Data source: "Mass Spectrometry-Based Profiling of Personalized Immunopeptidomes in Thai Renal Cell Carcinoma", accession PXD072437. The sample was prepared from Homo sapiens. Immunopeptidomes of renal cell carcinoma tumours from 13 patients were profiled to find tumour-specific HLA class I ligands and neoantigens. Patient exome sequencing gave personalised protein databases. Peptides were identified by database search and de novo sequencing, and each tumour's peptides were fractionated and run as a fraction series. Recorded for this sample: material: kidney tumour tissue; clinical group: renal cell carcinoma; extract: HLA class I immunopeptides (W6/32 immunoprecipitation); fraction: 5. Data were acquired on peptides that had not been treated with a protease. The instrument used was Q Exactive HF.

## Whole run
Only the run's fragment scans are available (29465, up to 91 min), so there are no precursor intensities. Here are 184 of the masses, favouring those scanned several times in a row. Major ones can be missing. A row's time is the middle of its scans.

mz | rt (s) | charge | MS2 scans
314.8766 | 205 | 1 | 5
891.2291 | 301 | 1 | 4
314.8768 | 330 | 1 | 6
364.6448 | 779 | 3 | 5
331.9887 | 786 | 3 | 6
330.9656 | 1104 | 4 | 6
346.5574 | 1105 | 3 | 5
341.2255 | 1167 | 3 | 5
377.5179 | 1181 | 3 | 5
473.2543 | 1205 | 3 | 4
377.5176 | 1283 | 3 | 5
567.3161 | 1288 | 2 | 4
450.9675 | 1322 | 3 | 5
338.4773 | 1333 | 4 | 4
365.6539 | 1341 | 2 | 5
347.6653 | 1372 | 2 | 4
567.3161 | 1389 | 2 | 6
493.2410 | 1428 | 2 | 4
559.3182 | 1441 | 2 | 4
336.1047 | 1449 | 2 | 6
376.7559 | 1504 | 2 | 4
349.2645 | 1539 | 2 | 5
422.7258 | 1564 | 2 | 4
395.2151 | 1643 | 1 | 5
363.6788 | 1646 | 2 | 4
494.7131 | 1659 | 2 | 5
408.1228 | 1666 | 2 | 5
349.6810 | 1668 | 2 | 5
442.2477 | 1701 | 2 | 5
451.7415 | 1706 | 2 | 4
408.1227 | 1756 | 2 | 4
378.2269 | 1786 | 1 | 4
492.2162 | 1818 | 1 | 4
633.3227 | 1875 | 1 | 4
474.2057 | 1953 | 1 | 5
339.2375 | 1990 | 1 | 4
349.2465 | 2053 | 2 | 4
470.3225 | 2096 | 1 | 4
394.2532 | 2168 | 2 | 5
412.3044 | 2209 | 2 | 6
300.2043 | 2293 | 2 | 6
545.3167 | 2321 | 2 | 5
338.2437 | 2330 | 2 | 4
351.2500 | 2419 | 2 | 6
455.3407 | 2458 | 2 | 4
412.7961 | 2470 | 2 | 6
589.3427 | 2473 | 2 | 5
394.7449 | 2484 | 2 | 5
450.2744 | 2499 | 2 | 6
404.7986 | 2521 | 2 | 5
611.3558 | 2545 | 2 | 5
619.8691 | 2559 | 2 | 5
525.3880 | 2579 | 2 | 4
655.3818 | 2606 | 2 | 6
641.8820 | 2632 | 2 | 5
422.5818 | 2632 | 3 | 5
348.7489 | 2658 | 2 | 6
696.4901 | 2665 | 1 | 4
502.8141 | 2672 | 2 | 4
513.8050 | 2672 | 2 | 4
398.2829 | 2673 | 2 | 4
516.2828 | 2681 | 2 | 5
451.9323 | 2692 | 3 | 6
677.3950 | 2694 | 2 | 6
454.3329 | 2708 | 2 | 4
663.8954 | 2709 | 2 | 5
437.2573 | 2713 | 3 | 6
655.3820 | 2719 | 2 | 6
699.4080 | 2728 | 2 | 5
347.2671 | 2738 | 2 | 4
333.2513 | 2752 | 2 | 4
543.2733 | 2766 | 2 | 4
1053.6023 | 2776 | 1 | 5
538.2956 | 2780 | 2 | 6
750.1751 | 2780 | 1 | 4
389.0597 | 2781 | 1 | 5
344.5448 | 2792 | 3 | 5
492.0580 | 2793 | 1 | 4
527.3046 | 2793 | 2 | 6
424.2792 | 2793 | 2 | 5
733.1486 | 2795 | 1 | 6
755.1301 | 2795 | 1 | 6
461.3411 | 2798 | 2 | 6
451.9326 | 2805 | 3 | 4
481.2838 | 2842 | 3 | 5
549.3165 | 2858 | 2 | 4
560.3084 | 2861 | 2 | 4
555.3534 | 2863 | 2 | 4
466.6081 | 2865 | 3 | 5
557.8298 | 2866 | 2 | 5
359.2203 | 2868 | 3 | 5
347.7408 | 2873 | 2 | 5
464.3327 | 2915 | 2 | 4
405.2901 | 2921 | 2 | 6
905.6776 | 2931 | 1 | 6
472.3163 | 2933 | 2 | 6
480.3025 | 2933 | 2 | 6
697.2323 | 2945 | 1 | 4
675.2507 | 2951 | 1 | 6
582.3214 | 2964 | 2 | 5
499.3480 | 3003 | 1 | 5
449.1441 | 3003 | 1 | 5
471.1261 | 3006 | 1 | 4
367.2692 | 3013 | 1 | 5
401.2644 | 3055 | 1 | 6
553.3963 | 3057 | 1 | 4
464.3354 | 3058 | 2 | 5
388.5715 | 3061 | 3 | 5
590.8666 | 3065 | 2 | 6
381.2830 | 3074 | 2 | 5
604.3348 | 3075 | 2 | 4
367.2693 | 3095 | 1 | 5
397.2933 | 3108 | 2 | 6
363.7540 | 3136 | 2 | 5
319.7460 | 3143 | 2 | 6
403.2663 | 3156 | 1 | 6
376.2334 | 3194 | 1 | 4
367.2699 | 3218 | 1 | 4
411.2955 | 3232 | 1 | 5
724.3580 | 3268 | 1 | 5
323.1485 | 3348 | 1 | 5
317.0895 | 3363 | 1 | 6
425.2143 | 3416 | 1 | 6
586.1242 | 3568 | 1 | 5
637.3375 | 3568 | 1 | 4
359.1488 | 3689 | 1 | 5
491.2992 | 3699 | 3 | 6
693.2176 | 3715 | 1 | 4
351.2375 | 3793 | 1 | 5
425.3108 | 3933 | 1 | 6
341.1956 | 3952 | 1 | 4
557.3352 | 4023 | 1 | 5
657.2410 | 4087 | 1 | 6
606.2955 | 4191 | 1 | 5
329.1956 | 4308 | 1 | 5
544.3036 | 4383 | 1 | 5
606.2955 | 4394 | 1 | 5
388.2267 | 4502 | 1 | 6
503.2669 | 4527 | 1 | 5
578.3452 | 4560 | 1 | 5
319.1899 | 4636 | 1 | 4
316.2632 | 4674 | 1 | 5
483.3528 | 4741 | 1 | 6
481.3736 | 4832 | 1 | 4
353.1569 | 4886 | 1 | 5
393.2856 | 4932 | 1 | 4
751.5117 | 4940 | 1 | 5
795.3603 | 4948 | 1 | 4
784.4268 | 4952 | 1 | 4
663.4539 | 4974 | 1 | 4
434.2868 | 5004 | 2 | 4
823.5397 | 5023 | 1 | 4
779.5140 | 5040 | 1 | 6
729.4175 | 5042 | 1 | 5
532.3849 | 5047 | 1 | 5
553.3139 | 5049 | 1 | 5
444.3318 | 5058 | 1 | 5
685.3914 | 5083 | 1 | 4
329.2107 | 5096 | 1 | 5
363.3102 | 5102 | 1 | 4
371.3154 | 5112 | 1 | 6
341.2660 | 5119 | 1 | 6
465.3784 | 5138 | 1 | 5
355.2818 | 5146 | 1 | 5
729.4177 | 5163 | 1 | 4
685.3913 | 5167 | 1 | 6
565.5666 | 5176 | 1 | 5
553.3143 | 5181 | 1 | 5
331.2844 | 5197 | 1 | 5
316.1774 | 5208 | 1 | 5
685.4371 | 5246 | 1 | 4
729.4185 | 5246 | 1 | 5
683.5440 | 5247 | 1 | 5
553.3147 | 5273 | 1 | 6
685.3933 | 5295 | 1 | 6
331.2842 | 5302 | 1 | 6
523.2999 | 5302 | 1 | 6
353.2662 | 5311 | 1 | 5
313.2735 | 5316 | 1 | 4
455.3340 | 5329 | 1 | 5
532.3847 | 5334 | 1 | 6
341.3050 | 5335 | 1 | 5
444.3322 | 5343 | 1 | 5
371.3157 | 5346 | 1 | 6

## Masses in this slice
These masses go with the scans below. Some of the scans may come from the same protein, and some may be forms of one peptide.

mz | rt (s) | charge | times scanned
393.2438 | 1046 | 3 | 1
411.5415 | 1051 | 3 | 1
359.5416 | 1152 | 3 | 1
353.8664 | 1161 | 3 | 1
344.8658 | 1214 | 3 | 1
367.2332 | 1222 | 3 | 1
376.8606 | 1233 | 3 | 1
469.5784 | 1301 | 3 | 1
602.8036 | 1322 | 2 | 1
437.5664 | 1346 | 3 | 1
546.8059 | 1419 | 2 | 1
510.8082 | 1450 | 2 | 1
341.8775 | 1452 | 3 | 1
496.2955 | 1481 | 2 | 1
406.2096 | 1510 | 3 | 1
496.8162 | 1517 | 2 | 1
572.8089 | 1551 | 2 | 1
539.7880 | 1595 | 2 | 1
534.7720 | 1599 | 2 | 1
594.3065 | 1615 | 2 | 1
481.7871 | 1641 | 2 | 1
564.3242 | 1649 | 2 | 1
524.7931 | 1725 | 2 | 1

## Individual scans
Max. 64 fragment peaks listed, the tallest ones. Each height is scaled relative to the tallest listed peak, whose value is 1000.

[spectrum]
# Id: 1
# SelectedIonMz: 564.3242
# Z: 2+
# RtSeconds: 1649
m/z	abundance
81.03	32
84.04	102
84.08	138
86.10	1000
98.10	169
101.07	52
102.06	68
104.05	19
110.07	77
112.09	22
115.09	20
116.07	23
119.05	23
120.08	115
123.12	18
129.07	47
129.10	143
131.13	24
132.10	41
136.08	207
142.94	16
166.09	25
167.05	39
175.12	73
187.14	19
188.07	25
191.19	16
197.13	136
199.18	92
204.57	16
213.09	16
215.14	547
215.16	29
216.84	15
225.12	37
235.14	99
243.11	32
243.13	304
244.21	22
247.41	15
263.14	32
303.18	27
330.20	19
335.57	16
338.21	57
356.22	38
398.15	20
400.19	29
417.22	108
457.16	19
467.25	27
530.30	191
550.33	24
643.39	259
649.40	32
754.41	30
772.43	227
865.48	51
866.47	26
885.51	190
Fragment matches:
m/z 175.12: y1 +R
m/z 303.18: y2 +Q
m/z 417.22: y3 +N
m/z 530.30: y4 +L
m/z 643.39: y5 +L
m/z 772.43: y6 +E
m/z 885.51: y7 +L
m/z 243.13: b2 +EI
m/z 356.22: b3 +L
m/z 400.19: y3-NH3
m/z 754.41: y6-H2O
m/z 225.12: b2-H2O
m/z 338.21: b3-H2O
m/z 467.25: b4-H2O
m/z 102.06: a1
m/z 215.14: a2
m/z 243.11: internal NQ
m/z 84.04: Imm-E-H2O
m/z 86.10: Imm-L/I
m/z 101.07: Imm-Q
m/z 112.09: Imm-R-NH3
Best match: EILELLNQR
Chance of being right: 0.99
Other possibilities: none found
Protein: Pleckstrin homology domain-containing family G member 2 (PLEKHG2, Q9H7P9)

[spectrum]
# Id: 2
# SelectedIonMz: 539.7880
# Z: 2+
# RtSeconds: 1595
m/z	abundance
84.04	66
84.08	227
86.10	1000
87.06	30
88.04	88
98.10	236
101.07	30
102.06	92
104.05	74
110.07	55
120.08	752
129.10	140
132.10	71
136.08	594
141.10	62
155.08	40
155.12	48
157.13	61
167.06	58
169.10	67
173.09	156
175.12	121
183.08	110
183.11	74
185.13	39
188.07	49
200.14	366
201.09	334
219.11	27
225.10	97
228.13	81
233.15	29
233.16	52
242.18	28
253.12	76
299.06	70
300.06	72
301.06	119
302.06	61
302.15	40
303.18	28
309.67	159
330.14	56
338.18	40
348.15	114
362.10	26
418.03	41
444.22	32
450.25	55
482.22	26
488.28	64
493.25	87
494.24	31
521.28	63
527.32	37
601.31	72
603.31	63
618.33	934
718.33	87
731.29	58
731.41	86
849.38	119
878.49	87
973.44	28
Fragment matches:
m/z 175.12: y1 +R
m/z 303.18: y2 +Q
m/z 450.25: y3 +F
m/z 521.28: y4 +A
m/z 618.33: y5 +P
m/z 309.67: y5++
m/z 731.41: y6 +L
m/z 878.49: y7 +F
m/z 201.09: b2 +EA
m/z 348.15: b3 +F
m/z 601.31: y5-NH3
m/z 183.08: b2-H2O
m/z 330.14: b3-H2O
m/z 102.06: a1
m/z 173.09: a2
m/z 141.10: internal PA-CO
m/z 169.10: internal PA
m/z 219.11: internal AF
m/z 444.22: internal PAFQ
m/z 84.04: Imm-E-H2O
m/z 86.10: Imm-L/I
m/z 101.07: Imm-Q
m/z 120.08: Imm-F
Best match: EAFLPAFQR
Chance of being right: 0.98
Other possibilities: none found
Protein: Vacuolar protein sorting-associated protein 37D (VPS37D, Q86XT2)

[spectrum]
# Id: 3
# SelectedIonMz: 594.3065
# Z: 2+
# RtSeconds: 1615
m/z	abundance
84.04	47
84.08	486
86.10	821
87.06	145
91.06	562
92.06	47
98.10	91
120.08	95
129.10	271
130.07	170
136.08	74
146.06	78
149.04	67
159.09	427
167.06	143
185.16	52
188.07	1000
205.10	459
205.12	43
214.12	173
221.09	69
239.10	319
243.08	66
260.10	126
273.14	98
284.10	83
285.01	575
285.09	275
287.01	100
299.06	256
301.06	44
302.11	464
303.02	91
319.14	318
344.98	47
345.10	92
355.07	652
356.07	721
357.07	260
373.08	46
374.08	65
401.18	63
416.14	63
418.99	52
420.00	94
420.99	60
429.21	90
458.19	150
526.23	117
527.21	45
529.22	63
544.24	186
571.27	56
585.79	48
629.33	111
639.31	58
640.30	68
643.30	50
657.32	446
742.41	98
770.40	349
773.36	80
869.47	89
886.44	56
Fragment matches:
m/z 205.10: y1 +W
m/z 319.14: y2 +N
m/z 429.21: b4
m/z 544.24: b5 +D
m/z 657.32: b6 +I
m/z 770.40: b7 +I
m/z 869.47: b8 +V
m/z 302.11: y2-NH3
m/z 401.18: y3-NH3
m/z 526.23: b5-H2O
m/z 527.21: b5-NH3
m/z 639.31: b6-H2O
m/z 640.30: b6-NH3
m/z 629.33: a6
m/z 742.41: a7
m/z 585.79: p-NH3++
m/z 345.10: internal NDD
m/z 416.14: internal ANDD
m/z 458.19: internal NDDI
m/z 84.08: Imm-K-NH3
m/z 86.10: Imm-L/I
m/z 87.06: Imm-N
m/z 159.09: Imm-W
Best match: KANDDIIVNW
Chance of being right: 0.99
Other possibilities: none found
Protein: Plastin-3 (PLS3, P13797)

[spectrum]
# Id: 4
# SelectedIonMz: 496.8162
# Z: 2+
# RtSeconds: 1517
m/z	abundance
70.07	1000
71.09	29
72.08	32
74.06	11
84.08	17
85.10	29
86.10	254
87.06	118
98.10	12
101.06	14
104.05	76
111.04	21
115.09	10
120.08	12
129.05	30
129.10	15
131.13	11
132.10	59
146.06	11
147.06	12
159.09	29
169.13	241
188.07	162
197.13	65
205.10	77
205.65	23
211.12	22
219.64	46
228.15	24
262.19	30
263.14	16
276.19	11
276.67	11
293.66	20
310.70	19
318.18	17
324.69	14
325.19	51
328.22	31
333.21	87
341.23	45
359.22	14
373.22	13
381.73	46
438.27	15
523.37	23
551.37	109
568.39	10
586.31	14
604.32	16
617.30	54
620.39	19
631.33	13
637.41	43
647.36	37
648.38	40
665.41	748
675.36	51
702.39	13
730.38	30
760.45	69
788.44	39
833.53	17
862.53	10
Fragment matches:
m/z 132.10: y1 +L
m/z 328.22: y3 +PV
m/z 228.15: b2 +AR
m/z 341.23: b3 +I
m/z 219.64: b4++ +P
m/z 551.37: b5 +L
m/z 276.19: b5++
m/z 665.41: b6 +N
m/z 333.21: b6++
m/z 381.73: b7++ +P
m/z 211.12: b2-NH3
m/z 648.38: b6-NH3
m/z 324.69: b6-NH3++
m/z 373.22: b7-NH3++
m/z 523.37: a5
m/z 637.41: a6
m/z 169.13: internal PV-CO
m/z 197.13: internal PV
m/z 325.19: internal PLN
m/z 438.27: internal IPLN
m/z 70.07: Imm-P
m/z 72.08: Imm-V
m/z 86.10: Imm-L/I
m/z 87.06: Imm-N
Best match: ARIPLNPVL
Chance of being right: 0.99
Other possibilities: none found
Protein: Suppressor of cytokine signaling 1 (SOCS1, O15524)

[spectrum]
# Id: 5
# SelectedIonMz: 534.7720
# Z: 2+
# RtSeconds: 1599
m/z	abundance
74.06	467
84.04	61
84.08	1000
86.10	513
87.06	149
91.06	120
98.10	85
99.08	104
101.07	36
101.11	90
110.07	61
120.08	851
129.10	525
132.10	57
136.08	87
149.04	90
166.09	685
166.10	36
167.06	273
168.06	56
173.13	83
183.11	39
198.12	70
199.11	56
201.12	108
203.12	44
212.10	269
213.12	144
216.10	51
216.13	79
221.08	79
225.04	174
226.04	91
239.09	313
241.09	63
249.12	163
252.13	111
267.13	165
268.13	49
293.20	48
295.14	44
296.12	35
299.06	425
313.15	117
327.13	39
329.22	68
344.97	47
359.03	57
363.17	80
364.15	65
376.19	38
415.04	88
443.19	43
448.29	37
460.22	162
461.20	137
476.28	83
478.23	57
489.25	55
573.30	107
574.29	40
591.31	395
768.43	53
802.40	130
Fragment matches:
m/z 166.09: y1 +F
m/z 267.13: y2 +T
m/z 478.23: y4 +PN
m/z 216.13: b2 +KS
m/z 329.22: b3 +I
m/z 476.28: b4 +F
m/z 591.31: b5 +D
m/z 802.40: b7 +PN
m/z 249.12: y2-H2O
m/z 363.17: y3-H2O
m/z 364.15: y3-NH3
m/z 460.22: y4-H2O
m/z 461.20: y4-NH3
m/z 198.12: b2-H2O
m/z 199.11: b2-NH3
m/z 573.30: b5-H2O
m/z 574.29: b5-NH3
m/z 101.11: a1
m/z 448.29: a4
m/z 173.13: internal SI-CO
m/z 183.11: internal SI-H2O
m/z 201.12: internal SI
m/z 212.10: internal PN
m/z 216.10: internal NT
m/z 295.14: internal PNT-H2O
m/z 313.15: internal PNT
m/z 327.13: internal DPN
m/z 376.19: internal IFD
m/z 74.06: Imm-T
m/z 84.08: Imm-K-NH3
m/z 86.10: Imm-L/I
m/z 87.06: Imm-N
m/z 120.08: Imm-F
Best match: KSIFDPNTF
Chance of being right: 0.99
Other possibilities: none found
Protein: Disks large homolog 5 (DLG5, Q8TDM6)

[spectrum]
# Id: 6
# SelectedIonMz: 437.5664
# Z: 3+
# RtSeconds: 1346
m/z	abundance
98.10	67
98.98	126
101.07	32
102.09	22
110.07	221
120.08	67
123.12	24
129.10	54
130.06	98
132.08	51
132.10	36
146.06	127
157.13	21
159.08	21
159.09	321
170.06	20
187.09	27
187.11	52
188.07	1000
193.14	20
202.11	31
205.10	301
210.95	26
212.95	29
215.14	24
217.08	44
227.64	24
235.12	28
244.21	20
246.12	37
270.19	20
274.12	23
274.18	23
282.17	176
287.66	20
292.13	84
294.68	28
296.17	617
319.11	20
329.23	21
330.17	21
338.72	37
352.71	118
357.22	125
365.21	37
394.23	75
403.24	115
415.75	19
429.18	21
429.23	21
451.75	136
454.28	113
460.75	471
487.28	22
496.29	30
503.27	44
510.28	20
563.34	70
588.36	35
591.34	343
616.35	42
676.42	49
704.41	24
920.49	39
Fragment matches:
m/z 205.10: y1 +W
m/z 292.13: y2 +S
m/z 357.22: b3 +RSL
m/z 454.28: b4 +P
m/z 227.64: b4++
m/z 591.34: b5 +H
m/z 296.17: b5++
m/z 704.41: b6 +I
m/z 352.71: b6++
m/z 403.24: b7++ +T
m/z 920.49: b8 +D
m/z 460.75: b8++
m/z 510.28: b9++ +V
m/z 187.09: y1-H2O
m/z 274.12: y2-H2O
m/z 287.66: b5-NH3++
m/z 394.23: b7-H2O++
m/z 451.75: b8-H2O++
m/z 329.23: a3
m/z 563.34: a5
m/z 187.11: internal VS
m/z 215.14: internal IT
m/z 217.08: internal TD
m/z 235.12: internal PH
m/z 330.17: internal ITD
m/z 429.23: internal ITDV
m/z 110.07: Imm-H
m/z 159.09: Imm-W
Best match: RSLPHITDVSW
Chance of being right: 0.99
Other possibilities: none found
Protein: COMM domain-containing protein 3 (COMMD3, Q9UBI1)

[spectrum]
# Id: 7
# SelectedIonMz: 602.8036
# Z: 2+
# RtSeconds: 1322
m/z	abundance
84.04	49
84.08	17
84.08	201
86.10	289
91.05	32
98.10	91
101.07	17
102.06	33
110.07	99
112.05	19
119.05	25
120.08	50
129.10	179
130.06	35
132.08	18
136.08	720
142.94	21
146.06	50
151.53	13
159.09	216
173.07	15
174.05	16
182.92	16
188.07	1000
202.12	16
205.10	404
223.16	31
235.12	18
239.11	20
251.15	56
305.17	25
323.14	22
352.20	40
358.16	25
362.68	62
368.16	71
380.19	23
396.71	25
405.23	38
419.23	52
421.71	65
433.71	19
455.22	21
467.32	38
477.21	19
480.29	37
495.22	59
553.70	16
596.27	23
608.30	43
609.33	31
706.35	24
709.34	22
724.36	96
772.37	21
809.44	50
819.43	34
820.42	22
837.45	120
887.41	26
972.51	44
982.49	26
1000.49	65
Fragment matches:
m/z 205.10: y1 +W
m/z 368.16: y2 +Y
m/z 596.27: y4 +DL
m/z 480.29: b4
m/z 609.33: b5 +E
m/z 305.17: b5++
m/z 724.36: b6 +D
m/z 362.68: b6++
m/z 837.45: b7 +L
m/z 419.23: b7++
m/z 1000.49: b8 +Y
m/z 706.35: b6-H2O
m/z 819.43: b7-H2O
m/z 820.42: b7-NH3
m/z 982.49: b8-H2O
m/z 972.51: a8
m/z 223.16: internal HL-CO
m/z 239.11: internal TH
m/z 251.15: internal HL
m/z 352.20: internal THL
m/z 358.16: internal LED
m/z 380.19: internal HLE
m/z 495.22: internal HLED
m/z 84.04: Imm-E-H2O
m/z 84.08: Imm-K-NH3
m/z 86.10: Imm-L/I
m/z 102.06: Imm-E
m/z 110.07: Imm-H
m/z 136.08: Imm-Y
m/z 159.09: Imm-W
Best match: KTHLEDLYW
Chance of being right: 0.98
Other possibilities: none found
Protein: Transcription factor MafB (MAFB, Q9Y5Q3)

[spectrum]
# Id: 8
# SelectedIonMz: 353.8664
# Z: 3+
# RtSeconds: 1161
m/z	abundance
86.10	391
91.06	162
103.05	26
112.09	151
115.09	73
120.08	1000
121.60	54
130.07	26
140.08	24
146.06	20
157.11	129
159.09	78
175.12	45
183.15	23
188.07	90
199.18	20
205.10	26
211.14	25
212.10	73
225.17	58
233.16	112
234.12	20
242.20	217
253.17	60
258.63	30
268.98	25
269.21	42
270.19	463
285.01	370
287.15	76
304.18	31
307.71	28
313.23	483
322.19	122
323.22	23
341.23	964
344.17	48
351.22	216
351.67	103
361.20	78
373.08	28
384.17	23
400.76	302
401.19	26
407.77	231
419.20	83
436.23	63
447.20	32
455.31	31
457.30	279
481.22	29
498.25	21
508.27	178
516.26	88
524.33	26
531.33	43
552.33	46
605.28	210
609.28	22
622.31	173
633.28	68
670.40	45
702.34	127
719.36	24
Fragment matches:
m/z 205.10: y1 +W
m/z 361.20: y2 +R
m/z 508.27: y3 +F
m/z 622.31: y4 +N
m/z 719.36: y5 +P
m/z 270.19: b2 +RL
m/z 341.23: b3 +A
m/z 552.33: b5 +PN
m/z 344.17: y2-NH3
m/z 605.28: y4-NH3
m/z 702.34: y5-NH3
m/z 351.67: y5-NH3++
m/z 253.17: b2-NH3
m/z 323.22: b3-H2O
m/z 242.20: a2
m/z 313.23: a3
m/z 524.33: a5
m/z 212.10: internal PN
m/z 304.18: internal FR
m/z 86.10: Imm-L/I
m/z 112.09: Imm-R-NH3
m/z 120.08: Imm-F
m/z 159.09: Imm-W
Best match: RLAPNFRW
Chance of being right: 0.99
Other possibilities: none found
Protein: Protein BEX3 (BEX3, Q00994)

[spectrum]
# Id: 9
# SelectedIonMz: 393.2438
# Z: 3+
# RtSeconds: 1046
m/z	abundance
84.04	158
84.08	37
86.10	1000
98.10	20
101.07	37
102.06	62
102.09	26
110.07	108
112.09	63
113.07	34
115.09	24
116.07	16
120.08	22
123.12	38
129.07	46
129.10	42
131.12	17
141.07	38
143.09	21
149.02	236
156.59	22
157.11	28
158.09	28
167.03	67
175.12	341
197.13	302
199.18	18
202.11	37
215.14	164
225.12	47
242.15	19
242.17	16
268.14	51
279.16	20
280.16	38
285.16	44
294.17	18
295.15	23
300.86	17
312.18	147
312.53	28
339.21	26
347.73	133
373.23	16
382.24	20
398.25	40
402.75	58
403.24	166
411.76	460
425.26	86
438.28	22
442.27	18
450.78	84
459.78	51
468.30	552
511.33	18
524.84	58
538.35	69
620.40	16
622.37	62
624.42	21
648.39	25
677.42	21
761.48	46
Fragment matches:
m/z 175.12: y1 +R
m/z 312.18: y2 +H
m/z 156.59: y2++
m/z 425.26: y3 +L
m/z 538.35: y4 +L
m/z 347.73: y5++ +R
m/z 411.76: y6++ +Q
m/z 468.30: y7++ +L
m/z 312.53: y7+++
m/z 524.84: y8++ +L
m/z 157.11: y1-H2O
m/z 158.09: y1-NH3
m/z 294.17: y2-H2O
m/z 295.15: y2-NH3
m/z 677.42: y5-NH3
m/z 339.21: y5-NH3++
m/z 403.24: y6-NH3++
m/z 459.78: y7-NH3++
m/z 225.12: b2-H2O
m/z 622.37: b5-H2O
m/z 102.06: a1
m/z 215.14: a2
m/z 242.15: internal LQ
m/z 285.16: internal QR
m/z 398.25: internal LQR
m/z 511.33: internal LLQR
m/z 84.04: Imm-E-H2O
m/z 86.10: Imm-L/I
m/z 101.07: Imm-Q
m/z 110.07: Imm-H
m/z 112.09: Imm-R-NH3
Best match: ELLQRLLHR
Chance of being right: 0.99
Other possibilities: none found
Protein: Signal transducer and activator of transcription 2 (STAT2, P52630)

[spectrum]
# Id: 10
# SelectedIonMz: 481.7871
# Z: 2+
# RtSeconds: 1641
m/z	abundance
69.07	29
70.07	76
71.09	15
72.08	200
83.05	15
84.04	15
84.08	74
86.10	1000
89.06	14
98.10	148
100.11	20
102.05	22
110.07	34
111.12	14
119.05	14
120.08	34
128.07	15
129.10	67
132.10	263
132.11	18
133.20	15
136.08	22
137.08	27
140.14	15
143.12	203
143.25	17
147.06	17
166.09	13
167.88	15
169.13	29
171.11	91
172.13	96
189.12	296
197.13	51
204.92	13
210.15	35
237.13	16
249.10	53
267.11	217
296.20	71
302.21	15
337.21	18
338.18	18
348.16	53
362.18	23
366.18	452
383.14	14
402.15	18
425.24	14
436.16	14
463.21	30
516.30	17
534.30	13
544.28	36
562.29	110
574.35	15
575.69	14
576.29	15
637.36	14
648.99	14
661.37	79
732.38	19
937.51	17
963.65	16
Fragment matches:
m/z 132.10: y1 +L
m/z 189.12: y2 +G
m/z 302.21: y3 +I
m/z 267.11: b2 +EH
m/z 366.18: b3 +V
m/z 562.29: b5 +PV
m/z 661.37: b6 +V
m/z 171.11: y2-H2O
m/z 249.10: b2-H2O
m/z 348.16: b3-H2O
m/z 544.28: b5-H2O
m/z 102.05: a1
m/z 338.18: a3
m/z 534.30: a5
m/z 169.13: internal VP-CO
m/z 197.13: internal VP
m/z 237.13: internal HV
m/z 296.20: internal VPV
m/z 70.07: Imm-P
m/z 72.08: Imm-V
m/z 84.04: Imm-E-H2O
m/z 86.10: Imm-L/I
m/z 110.07: Imm-H
Best match: EHVPVVIGL
Chance of being right: 0.99
Other possibilities: none found
Protein: Suppressor of cytokine signaling 6 (SOCS6, O14544)

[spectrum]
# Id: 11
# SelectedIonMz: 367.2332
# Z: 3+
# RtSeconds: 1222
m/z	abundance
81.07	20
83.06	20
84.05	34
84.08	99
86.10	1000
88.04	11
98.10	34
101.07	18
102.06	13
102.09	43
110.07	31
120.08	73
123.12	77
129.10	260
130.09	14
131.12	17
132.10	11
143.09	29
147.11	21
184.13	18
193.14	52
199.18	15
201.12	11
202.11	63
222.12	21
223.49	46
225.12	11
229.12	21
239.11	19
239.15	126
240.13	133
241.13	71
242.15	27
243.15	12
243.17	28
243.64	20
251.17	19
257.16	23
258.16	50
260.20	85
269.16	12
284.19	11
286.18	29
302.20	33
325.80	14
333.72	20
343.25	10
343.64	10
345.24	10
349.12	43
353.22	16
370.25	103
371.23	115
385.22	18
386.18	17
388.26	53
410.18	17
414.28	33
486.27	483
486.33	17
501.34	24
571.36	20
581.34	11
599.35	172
Fragment matches:
m/z 132.10: y1 +L
m/z 260.20: y2 +K
m/z 388.26: y3 +Q
m/z 501.34: y4 +I
m/z 251.17: y4++
m/z 258.16: b2 +TR
m/z 486.27: b4 +ID
m/z 243.64: b4++
m/z 599.35: b5 +L
m/z 243.17: y2-NH3
m/z 370.25: y3-H2O
m/z 371.23: y3-NH3
m/z 241.13: b2-NH3
m/z 581.34: b5-H2O
m/z 343.25: a3
m/z 571.36: a5
m/z 201.12: internal ID-CO
m/z 229.12: internal ID
m/z 242.15: internal IQ
m/z 257.16: internal QK
m/z 385.22: internal RID
m/z 84.05: Imm-Q-NH3
m/z 84.08: Imm-K-NH3
m/z 86.10: Imm-L/I
m/z 88.04: Imm-D
m/z 101.07: Imm-Q
Best match: TRIDLIQKL
Chance of being right: 0.99
Other possibilities: none found
Protein: Suppressor of cytokine signaling 6 (SOCS6, O14544)

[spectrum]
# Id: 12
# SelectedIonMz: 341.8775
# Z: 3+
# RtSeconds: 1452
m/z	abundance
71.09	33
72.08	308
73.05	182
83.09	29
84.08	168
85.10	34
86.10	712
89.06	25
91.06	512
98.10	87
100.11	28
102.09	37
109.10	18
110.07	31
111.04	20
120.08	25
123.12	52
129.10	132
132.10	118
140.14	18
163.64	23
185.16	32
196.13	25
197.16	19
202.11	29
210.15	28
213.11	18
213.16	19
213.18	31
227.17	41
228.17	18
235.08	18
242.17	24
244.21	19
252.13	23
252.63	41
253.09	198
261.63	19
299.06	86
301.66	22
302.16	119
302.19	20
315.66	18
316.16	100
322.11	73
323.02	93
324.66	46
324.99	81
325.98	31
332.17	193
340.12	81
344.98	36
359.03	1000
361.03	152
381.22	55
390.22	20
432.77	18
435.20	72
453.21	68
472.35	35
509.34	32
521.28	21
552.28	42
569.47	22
Fragment matches:
m/z 132.10: y1 +L
m/z 472.35: y4 +KVL
m/z 253.09: b2 +DH
m/z 340.12: b3 +S
m/z 453.21: b4 +L
m/z 552.28: b5 +V
m/z 390.22: b7++ +KV
m/z 227.17: y2-H2O
m/z 235.08: b2-H2O
m/z 322.11: b3-H2O
m/z 435.20: b4-H2O
m/z 381.22: b7-H2O++
m/z 72.08: Imm-V
m/z 84.08: Imm-K-NH3
m/z 86.10: Imm-L/I
m/z 110.07: Imm-H
Best match: DHSLVKVLL
Chance of being right: 0.99
Other possibilities: none found
Protein: 2-5A-dependent ribonuclease (RNASEL, Q05823)

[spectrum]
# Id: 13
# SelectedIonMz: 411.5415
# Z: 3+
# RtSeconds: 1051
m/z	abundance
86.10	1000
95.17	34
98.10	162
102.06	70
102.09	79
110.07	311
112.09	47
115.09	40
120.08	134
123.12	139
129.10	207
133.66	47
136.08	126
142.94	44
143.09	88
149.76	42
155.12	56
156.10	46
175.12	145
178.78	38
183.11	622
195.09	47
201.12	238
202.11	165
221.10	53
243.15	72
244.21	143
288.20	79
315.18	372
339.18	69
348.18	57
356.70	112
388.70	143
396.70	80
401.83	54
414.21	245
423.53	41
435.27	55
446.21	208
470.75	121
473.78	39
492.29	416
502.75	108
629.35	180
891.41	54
Fragment matches:
m/z 175.12: y1 +R
m/z 288.20: y2 +L
m/z 435.27: y3 +F
m/z 492.29: y4 +G
m/z 629.35: y5 +H
m/z 315.18: y5++
m/z 388.70: y6++ +M[Oxidation]
m/z 891.41: y7 +D
m/z 446.21: y7++
m/z 502.75: y8++ +L
m/z 356.70: y6-CH4SO++
m/z 414.21: y7-CH4SO++
m/z 470.75: y8-CH4SO++
m/z 102.06: a1
m/z 201.12: a2
m/z 195.09: internal HG
m/z 86.10: Imm-L/I
m/z 110.07: Imm-H
m/z 112.09: Imm-R-NH3
m/z 120.08: Imm-F
Best match: EVLDM[Oxidation]HGFLR
Chance of being right: 0.99
Other possibilities: none found
Protein: Protein PML (PML, P29590)

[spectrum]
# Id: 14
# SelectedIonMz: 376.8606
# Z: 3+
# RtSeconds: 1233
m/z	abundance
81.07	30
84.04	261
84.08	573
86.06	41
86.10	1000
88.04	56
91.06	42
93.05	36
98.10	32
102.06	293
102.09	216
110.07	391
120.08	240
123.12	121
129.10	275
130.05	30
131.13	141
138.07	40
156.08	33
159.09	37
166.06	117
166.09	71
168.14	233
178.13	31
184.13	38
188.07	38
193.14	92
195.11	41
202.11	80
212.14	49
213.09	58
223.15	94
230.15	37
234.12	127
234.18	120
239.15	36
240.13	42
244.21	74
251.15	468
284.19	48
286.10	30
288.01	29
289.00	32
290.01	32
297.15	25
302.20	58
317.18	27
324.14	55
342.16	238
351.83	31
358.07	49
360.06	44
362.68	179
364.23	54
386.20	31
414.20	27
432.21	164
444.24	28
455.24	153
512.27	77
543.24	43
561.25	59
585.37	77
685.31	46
Fragment matches:
m/z 342.16: y2 +HW
m/z 455.24: y3 +L
m/z 230.15: b2 +KT
m/z 317.18: b3 +S
m/z 432.21: b4 +D
m/z 561.25: b5 +E
m/z 324.14: y2-H2O
m/z 212.14: b2-H2O
m/z 414.20: b4-H2O
m/z 543.24: b5-H2O
m/z 364.23: internal LLH
m/z 84.04: Imm-E-H2O
m/z 84.08: Imm-K-NH3
m/z 86.10: Imm-L/I
m/z 88.04: Imm-D
m/z 102.06: Imm-E
m/z 110.07: Imm-H
m/z 159.09: Imm-W
Best match: KTSDELLHW
Chance of being right: 0.99
Other possibilities: none found
Protein: Probable ATP-dependent RNA helicase DDX60-like (DDX60L, Q5H9U9)

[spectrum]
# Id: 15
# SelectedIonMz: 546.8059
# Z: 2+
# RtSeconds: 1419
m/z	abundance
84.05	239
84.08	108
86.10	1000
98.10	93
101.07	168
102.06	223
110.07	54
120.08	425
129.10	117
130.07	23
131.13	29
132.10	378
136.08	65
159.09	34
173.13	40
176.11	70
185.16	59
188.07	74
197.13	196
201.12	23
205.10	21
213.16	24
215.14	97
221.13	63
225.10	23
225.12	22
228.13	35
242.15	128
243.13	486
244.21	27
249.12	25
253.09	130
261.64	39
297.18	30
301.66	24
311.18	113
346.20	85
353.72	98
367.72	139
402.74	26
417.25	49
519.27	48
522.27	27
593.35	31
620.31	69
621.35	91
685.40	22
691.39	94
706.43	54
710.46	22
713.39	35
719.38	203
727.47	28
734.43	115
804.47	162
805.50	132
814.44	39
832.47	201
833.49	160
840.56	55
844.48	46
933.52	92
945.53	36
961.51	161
Fragment matches:
m/z 132.10: y1 +L
m/z 844.48: y7
m/z 945.53: y8 +T
m/z 249.12: b2 +FT
m/z 519.27: b4 +NR
m/z 620.31: b5 +T
m/z 719.38: b6 +V
m/z 832.47: b7 +L
m/z 961.51: b8 +E
m/z 243.13: y2-H2O
m/z 301.66: b5-H2O++
m/z 221.13: a2
m/z 691.39: a6
m/z 804.47: a7
m/z 933.52: a8
m/z 173.13: internal TV-CO
m/z 185.16: internal VL-CO
m/z 201.12: internal TV
m/z 213.16: internal VL
m/z 84.05: Imm-E-H2O
m/z 86.10: Imm-L/I
m/z 102.06: Imm-E
m/z 120.08: Imm-F
Best match: FTNRTVLEL
Chance of being right: 0.99
Other possibilities: none found
Protein: Protein-lysine N-methyltransferase EEF2KMT (EEF2KMT, Q96G04)

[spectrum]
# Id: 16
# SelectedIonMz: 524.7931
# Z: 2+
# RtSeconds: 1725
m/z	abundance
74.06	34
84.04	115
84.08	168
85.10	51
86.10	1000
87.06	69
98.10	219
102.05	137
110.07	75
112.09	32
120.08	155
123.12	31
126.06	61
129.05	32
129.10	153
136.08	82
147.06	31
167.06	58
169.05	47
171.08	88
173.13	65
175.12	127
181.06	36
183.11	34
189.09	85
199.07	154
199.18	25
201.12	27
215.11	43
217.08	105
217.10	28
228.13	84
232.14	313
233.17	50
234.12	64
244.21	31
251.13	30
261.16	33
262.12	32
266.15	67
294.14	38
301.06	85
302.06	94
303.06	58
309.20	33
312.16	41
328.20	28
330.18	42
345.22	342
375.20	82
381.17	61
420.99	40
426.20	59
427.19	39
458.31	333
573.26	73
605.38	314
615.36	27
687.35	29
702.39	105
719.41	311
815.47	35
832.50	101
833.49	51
Fragment matches:
m/z 175.12: y1 +R
m/z 232.14: y2 +G
m/z 345.22: y3 +I
m/z 458.31: y4 +L
m/z 605.38: y5 +F
m/z 719.41: y6 +N
m/z 832.50: y7 +L
m/z 217.08: b2 +ES
m/z 215.11: y2-NH3
m/z 328.20: y3-NH3
m/z 702.39: y6-NH3
m/z 199.07: b2-H2O
m/z 312.16: b3-H2O
m/z 426.20: b4-H2O
m/z 573.26: b5-H2O
m/z 102.05: a1
m/z 189.09: a2
m/z 173.13: internal SL-CO
m/z 183.11: internal SL-H2O
m/z 201.12: internal SL
m/z 228.13: internal LN
m/z 233.17: internal FL-CO
m/z 234.12: internal NF-CO
m/z 261.16: internal FL
m/z 262.12: internal NF
m/z 375.20: internal LNF
m/z 84.04: Imm-E-H2O
m/z 86.10: Imm-L/I
m/z 87.06: Imm-N
m/z 112.09: Imm-R-NH3
m/z 120.08: Imm-F
Best match: ESLNFLIGR
Chance of being right: 0.99
Other possibilities: none found
Protein: Spatacsin (SPG11, Q96JI7)

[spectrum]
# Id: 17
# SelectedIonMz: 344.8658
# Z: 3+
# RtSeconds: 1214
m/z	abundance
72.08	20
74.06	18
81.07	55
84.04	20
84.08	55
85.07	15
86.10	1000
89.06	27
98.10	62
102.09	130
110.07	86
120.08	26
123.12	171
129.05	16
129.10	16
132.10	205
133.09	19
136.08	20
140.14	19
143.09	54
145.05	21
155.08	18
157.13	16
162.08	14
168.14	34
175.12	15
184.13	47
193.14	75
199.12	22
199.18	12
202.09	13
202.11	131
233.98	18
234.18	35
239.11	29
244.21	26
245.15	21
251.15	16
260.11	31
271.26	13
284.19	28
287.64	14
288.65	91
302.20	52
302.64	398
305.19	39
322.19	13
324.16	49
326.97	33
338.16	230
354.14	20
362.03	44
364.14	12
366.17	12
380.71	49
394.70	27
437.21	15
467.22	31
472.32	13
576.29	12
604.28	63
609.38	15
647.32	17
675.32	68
Fragment matches:
m/z 132.10: y1 +L
m/z 239.11: b2 +TH
m/z 354.14: b3 +D
m/z 467.22: b4 +I
m/z 604.28: b5 +H
m/z 302.64: b5++
m/z 675.32: b6 +A
m/z 338.16: b6++
m/z 394.70: b7++ +L
m/z 74.06: a1
m/z 576.29: a5
m/z 647.32: a6
m/z 251.15: internal IH
m/z 322.19: internal IHA
m/z 366.17: internal HDI
m/z 437.21: internal DIHA
m/z 86.10: Imm-L/I
m/z 110.07: Imm-H
Best match: THDIHALIL
Chance of being right: 0.99
Other possibilities: none found
Protein: Glutaryl-CoA dehydrogenase, mitochondrial (GCDH, Q92947)

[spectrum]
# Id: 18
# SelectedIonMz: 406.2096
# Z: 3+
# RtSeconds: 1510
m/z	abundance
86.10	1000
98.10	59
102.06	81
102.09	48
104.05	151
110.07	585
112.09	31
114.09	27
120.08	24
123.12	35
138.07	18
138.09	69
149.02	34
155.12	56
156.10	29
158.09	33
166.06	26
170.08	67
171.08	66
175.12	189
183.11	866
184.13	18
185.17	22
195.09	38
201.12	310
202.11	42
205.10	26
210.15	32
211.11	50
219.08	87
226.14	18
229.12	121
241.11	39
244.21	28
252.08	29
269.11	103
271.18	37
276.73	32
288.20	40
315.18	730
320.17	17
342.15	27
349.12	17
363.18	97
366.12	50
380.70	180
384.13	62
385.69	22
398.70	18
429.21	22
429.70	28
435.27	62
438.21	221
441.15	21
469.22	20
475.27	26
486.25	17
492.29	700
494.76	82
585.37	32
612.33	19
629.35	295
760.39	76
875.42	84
Compared with scan 13, the neutral mass is about 16.00 Da lighter. Recurring here: that scan's y1, y2, y3, y4, y5 and y5++. Moved by the same mass, divided by the ion's charge: that scan's y6++ to 380.70, y7 to 875.42, y7++ to 438.21, y8++ to 494.76.
Fragment matches:
m/z 175.12: y1 +R
m/z 288.20: y2 +L
m/z 435.27: y3 +F
m/z 492.29: y4 +G
m/z 629.35: y5 +H
m/z 315.18: y5++
m/z 760.39: y6 +M
m/z 380.70: y6++
m/z 875.42: y7 +D
m/z 438.21: y7++
m/z 494.76: y8++ +L
m/z 229.12: b2 +EV
m/z 158.09: y1-NH3
m/z 271.18: y2-NH3
m/z 475.27: y4-NH3
m/z 612.33: y5-NH3
m/z 429.21: y7-H2O++
m/z 429.70: y7-NH3++
m/z 211.11: b2-H2O
m/z 102.06: a1
m/z 201.12: a2
m/z 195.09: internal HG
m/z 205.10: internal GF
m/z 241.11: internal MH-CO
m/z 269.11: internal MH
m/z 384.13: internal DMH
m/z 441.15: internal DMHG
m/z 86.10: Imm-L/I
m/z 104.05: Imm-M
m/z 110.07: Imm-H
m/z 112.09: Imm-R-NH3
m/z 120.08: Imm-F
Best match: EVLDMHGFLR
Chance of being right: 0.99
Other possibilities: none found
Protein: Protein PML (PML, P29590)

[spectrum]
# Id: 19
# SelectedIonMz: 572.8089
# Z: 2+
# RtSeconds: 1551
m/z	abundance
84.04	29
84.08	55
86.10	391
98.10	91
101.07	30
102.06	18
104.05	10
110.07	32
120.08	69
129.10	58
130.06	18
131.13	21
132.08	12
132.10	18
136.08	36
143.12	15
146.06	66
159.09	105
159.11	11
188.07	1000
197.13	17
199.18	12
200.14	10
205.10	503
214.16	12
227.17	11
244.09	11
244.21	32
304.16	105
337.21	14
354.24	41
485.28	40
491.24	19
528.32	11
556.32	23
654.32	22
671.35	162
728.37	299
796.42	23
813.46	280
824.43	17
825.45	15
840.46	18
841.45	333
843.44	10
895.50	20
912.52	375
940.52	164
Fragment matches:
m/z 205.10: y1 +W
m/z 304.16: y2 +V
m/z 485.28: b4
m/z 556.32: b5 +A
m/z 671.35: b6 +D
m/z 728.37: b7 +G
m/z 841.45: b8 +L
m/z 940.52: b9 +V
m/z 654.32: b6-NH3
m/z 824.43: b8-NH3
m/z 528.32: a5
m/z 813.46: a8
m/z 912.52: a9
m/z 244.09: internal ADG
m/z 84.04: Imm-Q-NH3
m/z 86.10: Imm-L/I
m/z 101.07: Imm-Q
m/z 159.09: Imm-W
Best match: RSIQADGLVW
Chance of being right: 0.99
Other possibilities: none found
Protein: Elongation factor 1-beta (EEF1B2, P24534)

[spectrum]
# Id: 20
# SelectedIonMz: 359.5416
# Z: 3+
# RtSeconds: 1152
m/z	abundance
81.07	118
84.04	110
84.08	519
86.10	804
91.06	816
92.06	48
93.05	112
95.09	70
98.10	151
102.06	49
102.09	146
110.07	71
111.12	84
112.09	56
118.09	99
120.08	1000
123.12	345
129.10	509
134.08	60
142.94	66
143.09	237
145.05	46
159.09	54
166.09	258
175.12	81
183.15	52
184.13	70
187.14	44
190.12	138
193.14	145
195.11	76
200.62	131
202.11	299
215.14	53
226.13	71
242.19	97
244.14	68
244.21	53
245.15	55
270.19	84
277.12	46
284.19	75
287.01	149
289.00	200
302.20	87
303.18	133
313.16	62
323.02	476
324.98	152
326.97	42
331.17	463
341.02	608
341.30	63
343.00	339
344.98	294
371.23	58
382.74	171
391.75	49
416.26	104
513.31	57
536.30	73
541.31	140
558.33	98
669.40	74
Fragment matches:
m/z 166.09: y1 +F
m/z 536.30: y4 +KLE
m/z 244.14: b2 +RS
m/z 331.17: b3 +S
m/z 541.31: b5 +PL
m/z 669.40: b6 +K
m/z 391.75: b7++ +L
m/z 277.12: y2-H2O
m/z 226.13: b2-H2O
m/z 313.16: b3-H2O
m/z 382.74: b7-H2O++
m/z 303.18: a3
m/z 513.31: a5
m/z 84.04: Imm-E-H2O
m/z 84.08: Imm-K-NH3
m/z 86.10: Imm-L/I
m/z 102.06: Imm-E
m/z 112.09: Imm-R-NH3
m/z 120.08: Imm-F
Best match: RSSPLKLEF
Chance of being right: 0.95
Other possibilities: none found
Protein: Transforming acidic coiled-coil-containing protein 1 (TACC1, O75410)

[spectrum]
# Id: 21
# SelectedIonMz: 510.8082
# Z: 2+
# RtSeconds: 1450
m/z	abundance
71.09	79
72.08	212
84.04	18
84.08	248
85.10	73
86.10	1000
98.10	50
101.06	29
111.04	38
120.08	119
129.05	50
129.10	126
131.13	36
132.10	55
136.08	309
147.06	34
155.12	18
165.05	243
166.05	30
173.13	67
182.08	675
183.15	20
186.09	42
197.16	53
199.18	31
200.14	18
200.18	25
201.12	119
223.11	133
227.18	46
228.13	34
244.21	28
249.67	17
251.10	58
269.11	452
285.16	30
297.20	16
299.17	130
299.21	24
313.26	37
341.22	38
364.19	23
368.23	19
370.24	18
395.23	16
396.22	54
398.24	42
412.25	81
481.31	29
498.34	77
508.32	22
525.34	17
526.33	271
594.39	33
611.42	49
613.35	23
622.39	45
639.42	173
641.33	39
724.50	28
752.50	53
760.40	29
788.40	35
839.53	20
Fragment matches:
m/z 182.08: y1 +Y
m/z 269.11: y2 +S
m/z 299.21: b3 +KVA
m/z 526.33: b5 +NI
m/z 639.42: b6 +I
m/z 752.50: b7 +L
m/z 839.53: b8 +S
m/z 251.10: y2-H2O
m/z 364.19: y3-H2O
m/z 396.22: b4-NH3
m/z 622.39: b6-NH3
m/z 200.18: a2
m/z 498.34: a5
m/z 611.42: a6
m/z 724.50: a7
m/z 173.13: internal LS-CO
m/z 186.09: internal AN
m/z 199.18: internal II-CO
m/z 200.14: internal NI-CO
m/z 201.12: internal LS
m/z 227.18: internal II
m/z 228.13: internal NI
m/z 285.16: internal VAN
m/z 299.17: internal ANI
m/z 341.22: internal NII
m/z 398.24: internal VANI
m/z 412.25: internal ANII
m/z 72.08: Imm-V
m/z 84.08: Imm-K-NH3
m/z 86.10: Imm-L/I
m/z 136.08: Imm-Y
Best match: KVANIILSY
Chance of being right: 0.99
Other possibilities: none found
Protein: Spatacsin (SPG11, Q96JI7)

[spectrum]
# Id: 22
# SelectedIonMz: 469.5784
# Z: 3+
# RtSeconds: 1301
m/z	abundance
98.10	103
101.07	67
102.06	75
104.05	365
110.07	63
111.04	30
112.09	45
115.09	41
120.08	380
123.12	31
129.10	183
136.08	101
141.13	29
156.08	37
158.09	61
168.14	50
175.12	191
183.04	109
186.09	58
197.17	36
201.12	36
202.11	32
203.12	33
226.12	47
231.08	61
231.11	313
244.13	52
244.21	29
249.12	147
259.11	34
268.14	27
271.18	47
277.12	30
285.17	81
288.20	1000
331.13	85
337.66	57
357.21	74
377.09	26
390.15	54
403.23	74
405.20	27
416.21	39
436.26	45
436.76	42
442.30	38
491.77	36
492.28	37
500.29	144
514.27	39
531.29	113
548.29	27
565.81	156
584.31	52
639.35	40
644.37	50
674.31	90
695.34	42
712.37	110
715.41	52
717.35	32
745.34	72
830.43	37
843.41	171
Fragment matches:
m/z 175.12: y1 +R
m/z 288.20: y2 +L
m/z 403.23: y3 +D
m/z 531.29: y4 +Q
m/z 644.37: y5 +L
m/z 715.41: y6 +A
m/z 436.26: y7++ +R
m/z 500.29: y8++ +Q
m/z 565.81: y9++ +M
m/z 639.35: y10++ +F
m/z 277.12: b2 +EF
m/z 158.09: y1-NH3
m/z 271.18: y2-NH3
m/z 514.27: y4-NH3
m/z 491.77: y8-NH3++
m/z 259.11: b2-H2O
m/z 390.15: b3-H2O
m/z 674.31: b5-H2O
m/z 337.66: b5-H2O++
m/z 745.34: b6-H2O
m/z 102.06: a1
m/z 249.12: a2
m/z 285.17: internal QR
m/z 416.21: internal MQR
m/z 101.07: Imm-Q
m/z 104.05: Imm-M
m/z 112.09: Imm-R-NH3
m/z 120.08: Imm-F
m/z 492.28: y8-NH3++ iso1
Best match: EFMQRALQDLR
Chance of being right: 0.99
Other possibilities: none found
Protein: NELL2-interacting cell ontogeny regulator 1 (NICOL1, Q5BLP8)

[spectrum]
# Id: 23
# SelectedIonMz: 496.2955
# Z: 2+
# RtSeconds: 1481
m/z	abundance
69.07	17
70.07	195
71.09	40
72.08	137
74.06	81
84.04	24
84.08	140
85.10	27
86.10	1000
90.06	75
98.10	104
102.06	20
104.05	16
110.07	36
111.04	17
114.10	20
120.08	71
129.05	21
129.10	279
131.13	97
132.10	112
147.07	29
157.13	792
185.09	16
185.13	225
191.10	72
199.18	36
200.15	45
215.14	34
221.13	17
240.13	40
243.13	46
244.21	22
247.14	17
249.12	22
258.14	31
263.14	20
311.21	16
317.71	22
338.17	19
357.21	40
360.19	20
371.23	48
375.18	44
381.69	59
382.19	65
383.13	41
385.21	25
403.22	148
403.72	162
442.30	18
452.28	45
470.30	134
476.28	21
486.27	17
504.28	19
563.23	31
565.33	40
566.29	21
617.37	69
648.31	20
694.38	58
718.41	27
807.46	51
Fragment matches:
m/z 90.06: y1 +A
m/z 191.10: y2 +T
m/z 338.17: y3 +F
m/z 565.33: y5 +KV
m/z 694.38: y6 +E
m/z 807.46: y7 +L
m/z 185.13: b2 +AI
m/z 157.13: a2
m/z 215.14: internal LE-CO
m/z 221.13: internal FT-CO
m/z 240.13: internal EK-H2O
m/z 243.13: internal LE
m/z 247.14: internal VF
m/z 249.12: internal FT
m/z 258.14: internal EK
m/z 357.21: internal EKV
m/z 371.23: internal LEK
m/z 470.30: internal LEKV
m/z 476.28: internal KVFT
m/z 504.28: internal EKVF
m/z 72.08: Imm-V
m/z 74.06: Imm-T
m/z 84.04: Imm-E-H2O
m/z 84.08: Imm-K-NH3
m/z 86.10: Imm-L/I
m/z 102.06: Imm-E
m/z 120.08: Imm-F
Best match: AILEKVFTA
Chance of being right: 0.80
Other possibilities: ASVVFLTAIA (0.10)
Protein: Ceramide synthase 6 (CERS6, Q6ZMG9), if the peptide is right

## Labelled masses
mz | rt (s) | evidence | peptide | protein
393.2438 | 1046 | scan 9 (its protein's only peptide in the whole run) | ELLQRLLHR | STAT2 (rests on one peptide)
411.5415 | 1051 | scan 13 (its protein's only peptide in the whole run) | EVLDM[Oxidation]HGFLR | PML (rests on one peptide)
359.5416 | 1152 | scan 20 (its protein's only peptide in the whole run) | RSSPLKLEF | TACC1 (rests on one peptide)
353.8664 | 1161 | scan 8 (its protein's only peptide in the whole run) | RLAPNFRW | BEX3 (rests on one peptide)
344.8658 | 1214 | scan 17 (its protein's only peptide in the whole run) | THDIHALIL | GCDH (rests on one peptide)
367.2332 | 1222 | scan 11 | TRIDLIQKL | SOCS6
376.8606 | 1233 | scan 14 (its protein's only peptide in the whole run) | KTSDELLHW | DDX60L (rests on one peptide)
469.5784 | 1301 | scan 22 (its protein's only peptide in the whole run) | EFMQRALQDLR | NICOL1 (rests on one peptide)
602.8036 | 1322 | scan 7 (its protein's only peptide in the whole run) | KTHLEDLYW | MAFB (rests on one peptide)
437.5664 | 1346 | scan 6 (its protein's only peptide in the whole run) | RSLPHITDVSW | COMMD3 (rests on one peptide)
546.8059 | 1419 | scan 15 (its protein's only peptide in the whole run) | FTNRTVLEL | EEF2KMT (rests on one peptide)
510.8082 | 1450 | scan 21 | KVANIILSY | SPG11
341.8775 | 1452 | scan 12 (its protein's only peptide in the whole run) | DHSLVKVLL | RNASEL (rests on one peptide)
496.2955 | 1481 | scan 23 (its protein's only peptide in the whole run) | AILEKVFTA (uncertain) | CERS6, if the peptide is right (rests on one peptide)
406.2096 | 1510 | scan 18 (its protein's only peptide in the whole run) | EVLDMHGFLR | PML (rests on one peptide)
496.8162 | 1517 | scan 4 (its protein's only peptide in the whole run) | ARIPLNPVL | SOCS1 (rests on one peptide)
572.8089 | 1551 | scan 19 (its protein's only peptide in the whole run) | RSIQADGLVW | EEF1B2 (rests on one peptide)
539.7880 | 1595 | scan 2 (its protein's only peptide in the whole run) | EAFLPAFQR | VPS37D (rests on one peptide)
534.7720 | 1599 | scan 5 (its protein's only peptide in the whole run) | KSIFDPNTF | DLG5 (rests on one peptide)
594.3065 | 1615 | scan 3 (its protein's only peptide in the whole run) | KANDDIIVNW | PLS3 (rests on one peptide)
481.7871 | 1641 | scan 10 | EHVPVVIGL | SOCS6
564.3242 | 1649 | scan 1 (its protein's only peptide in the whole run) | EILELLNQR | PLEKHG2 (rests on one peptide)
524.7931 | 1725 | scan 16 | ESLNFLIGR | SPG11

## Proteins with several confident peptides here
- Scans 10 and 11: 2 peptides of Suppressor of cytokine signaling 6 (SOCS6, O14544). These scans cover residues 207-215 and 512-520 of its 535 residues.
- Scans 16 and 21: 2 peptides of Spatacsin (SPG11, Q96JI7). These scans cover residues 1273-1281 and 1876-1884 of its 2443 residues.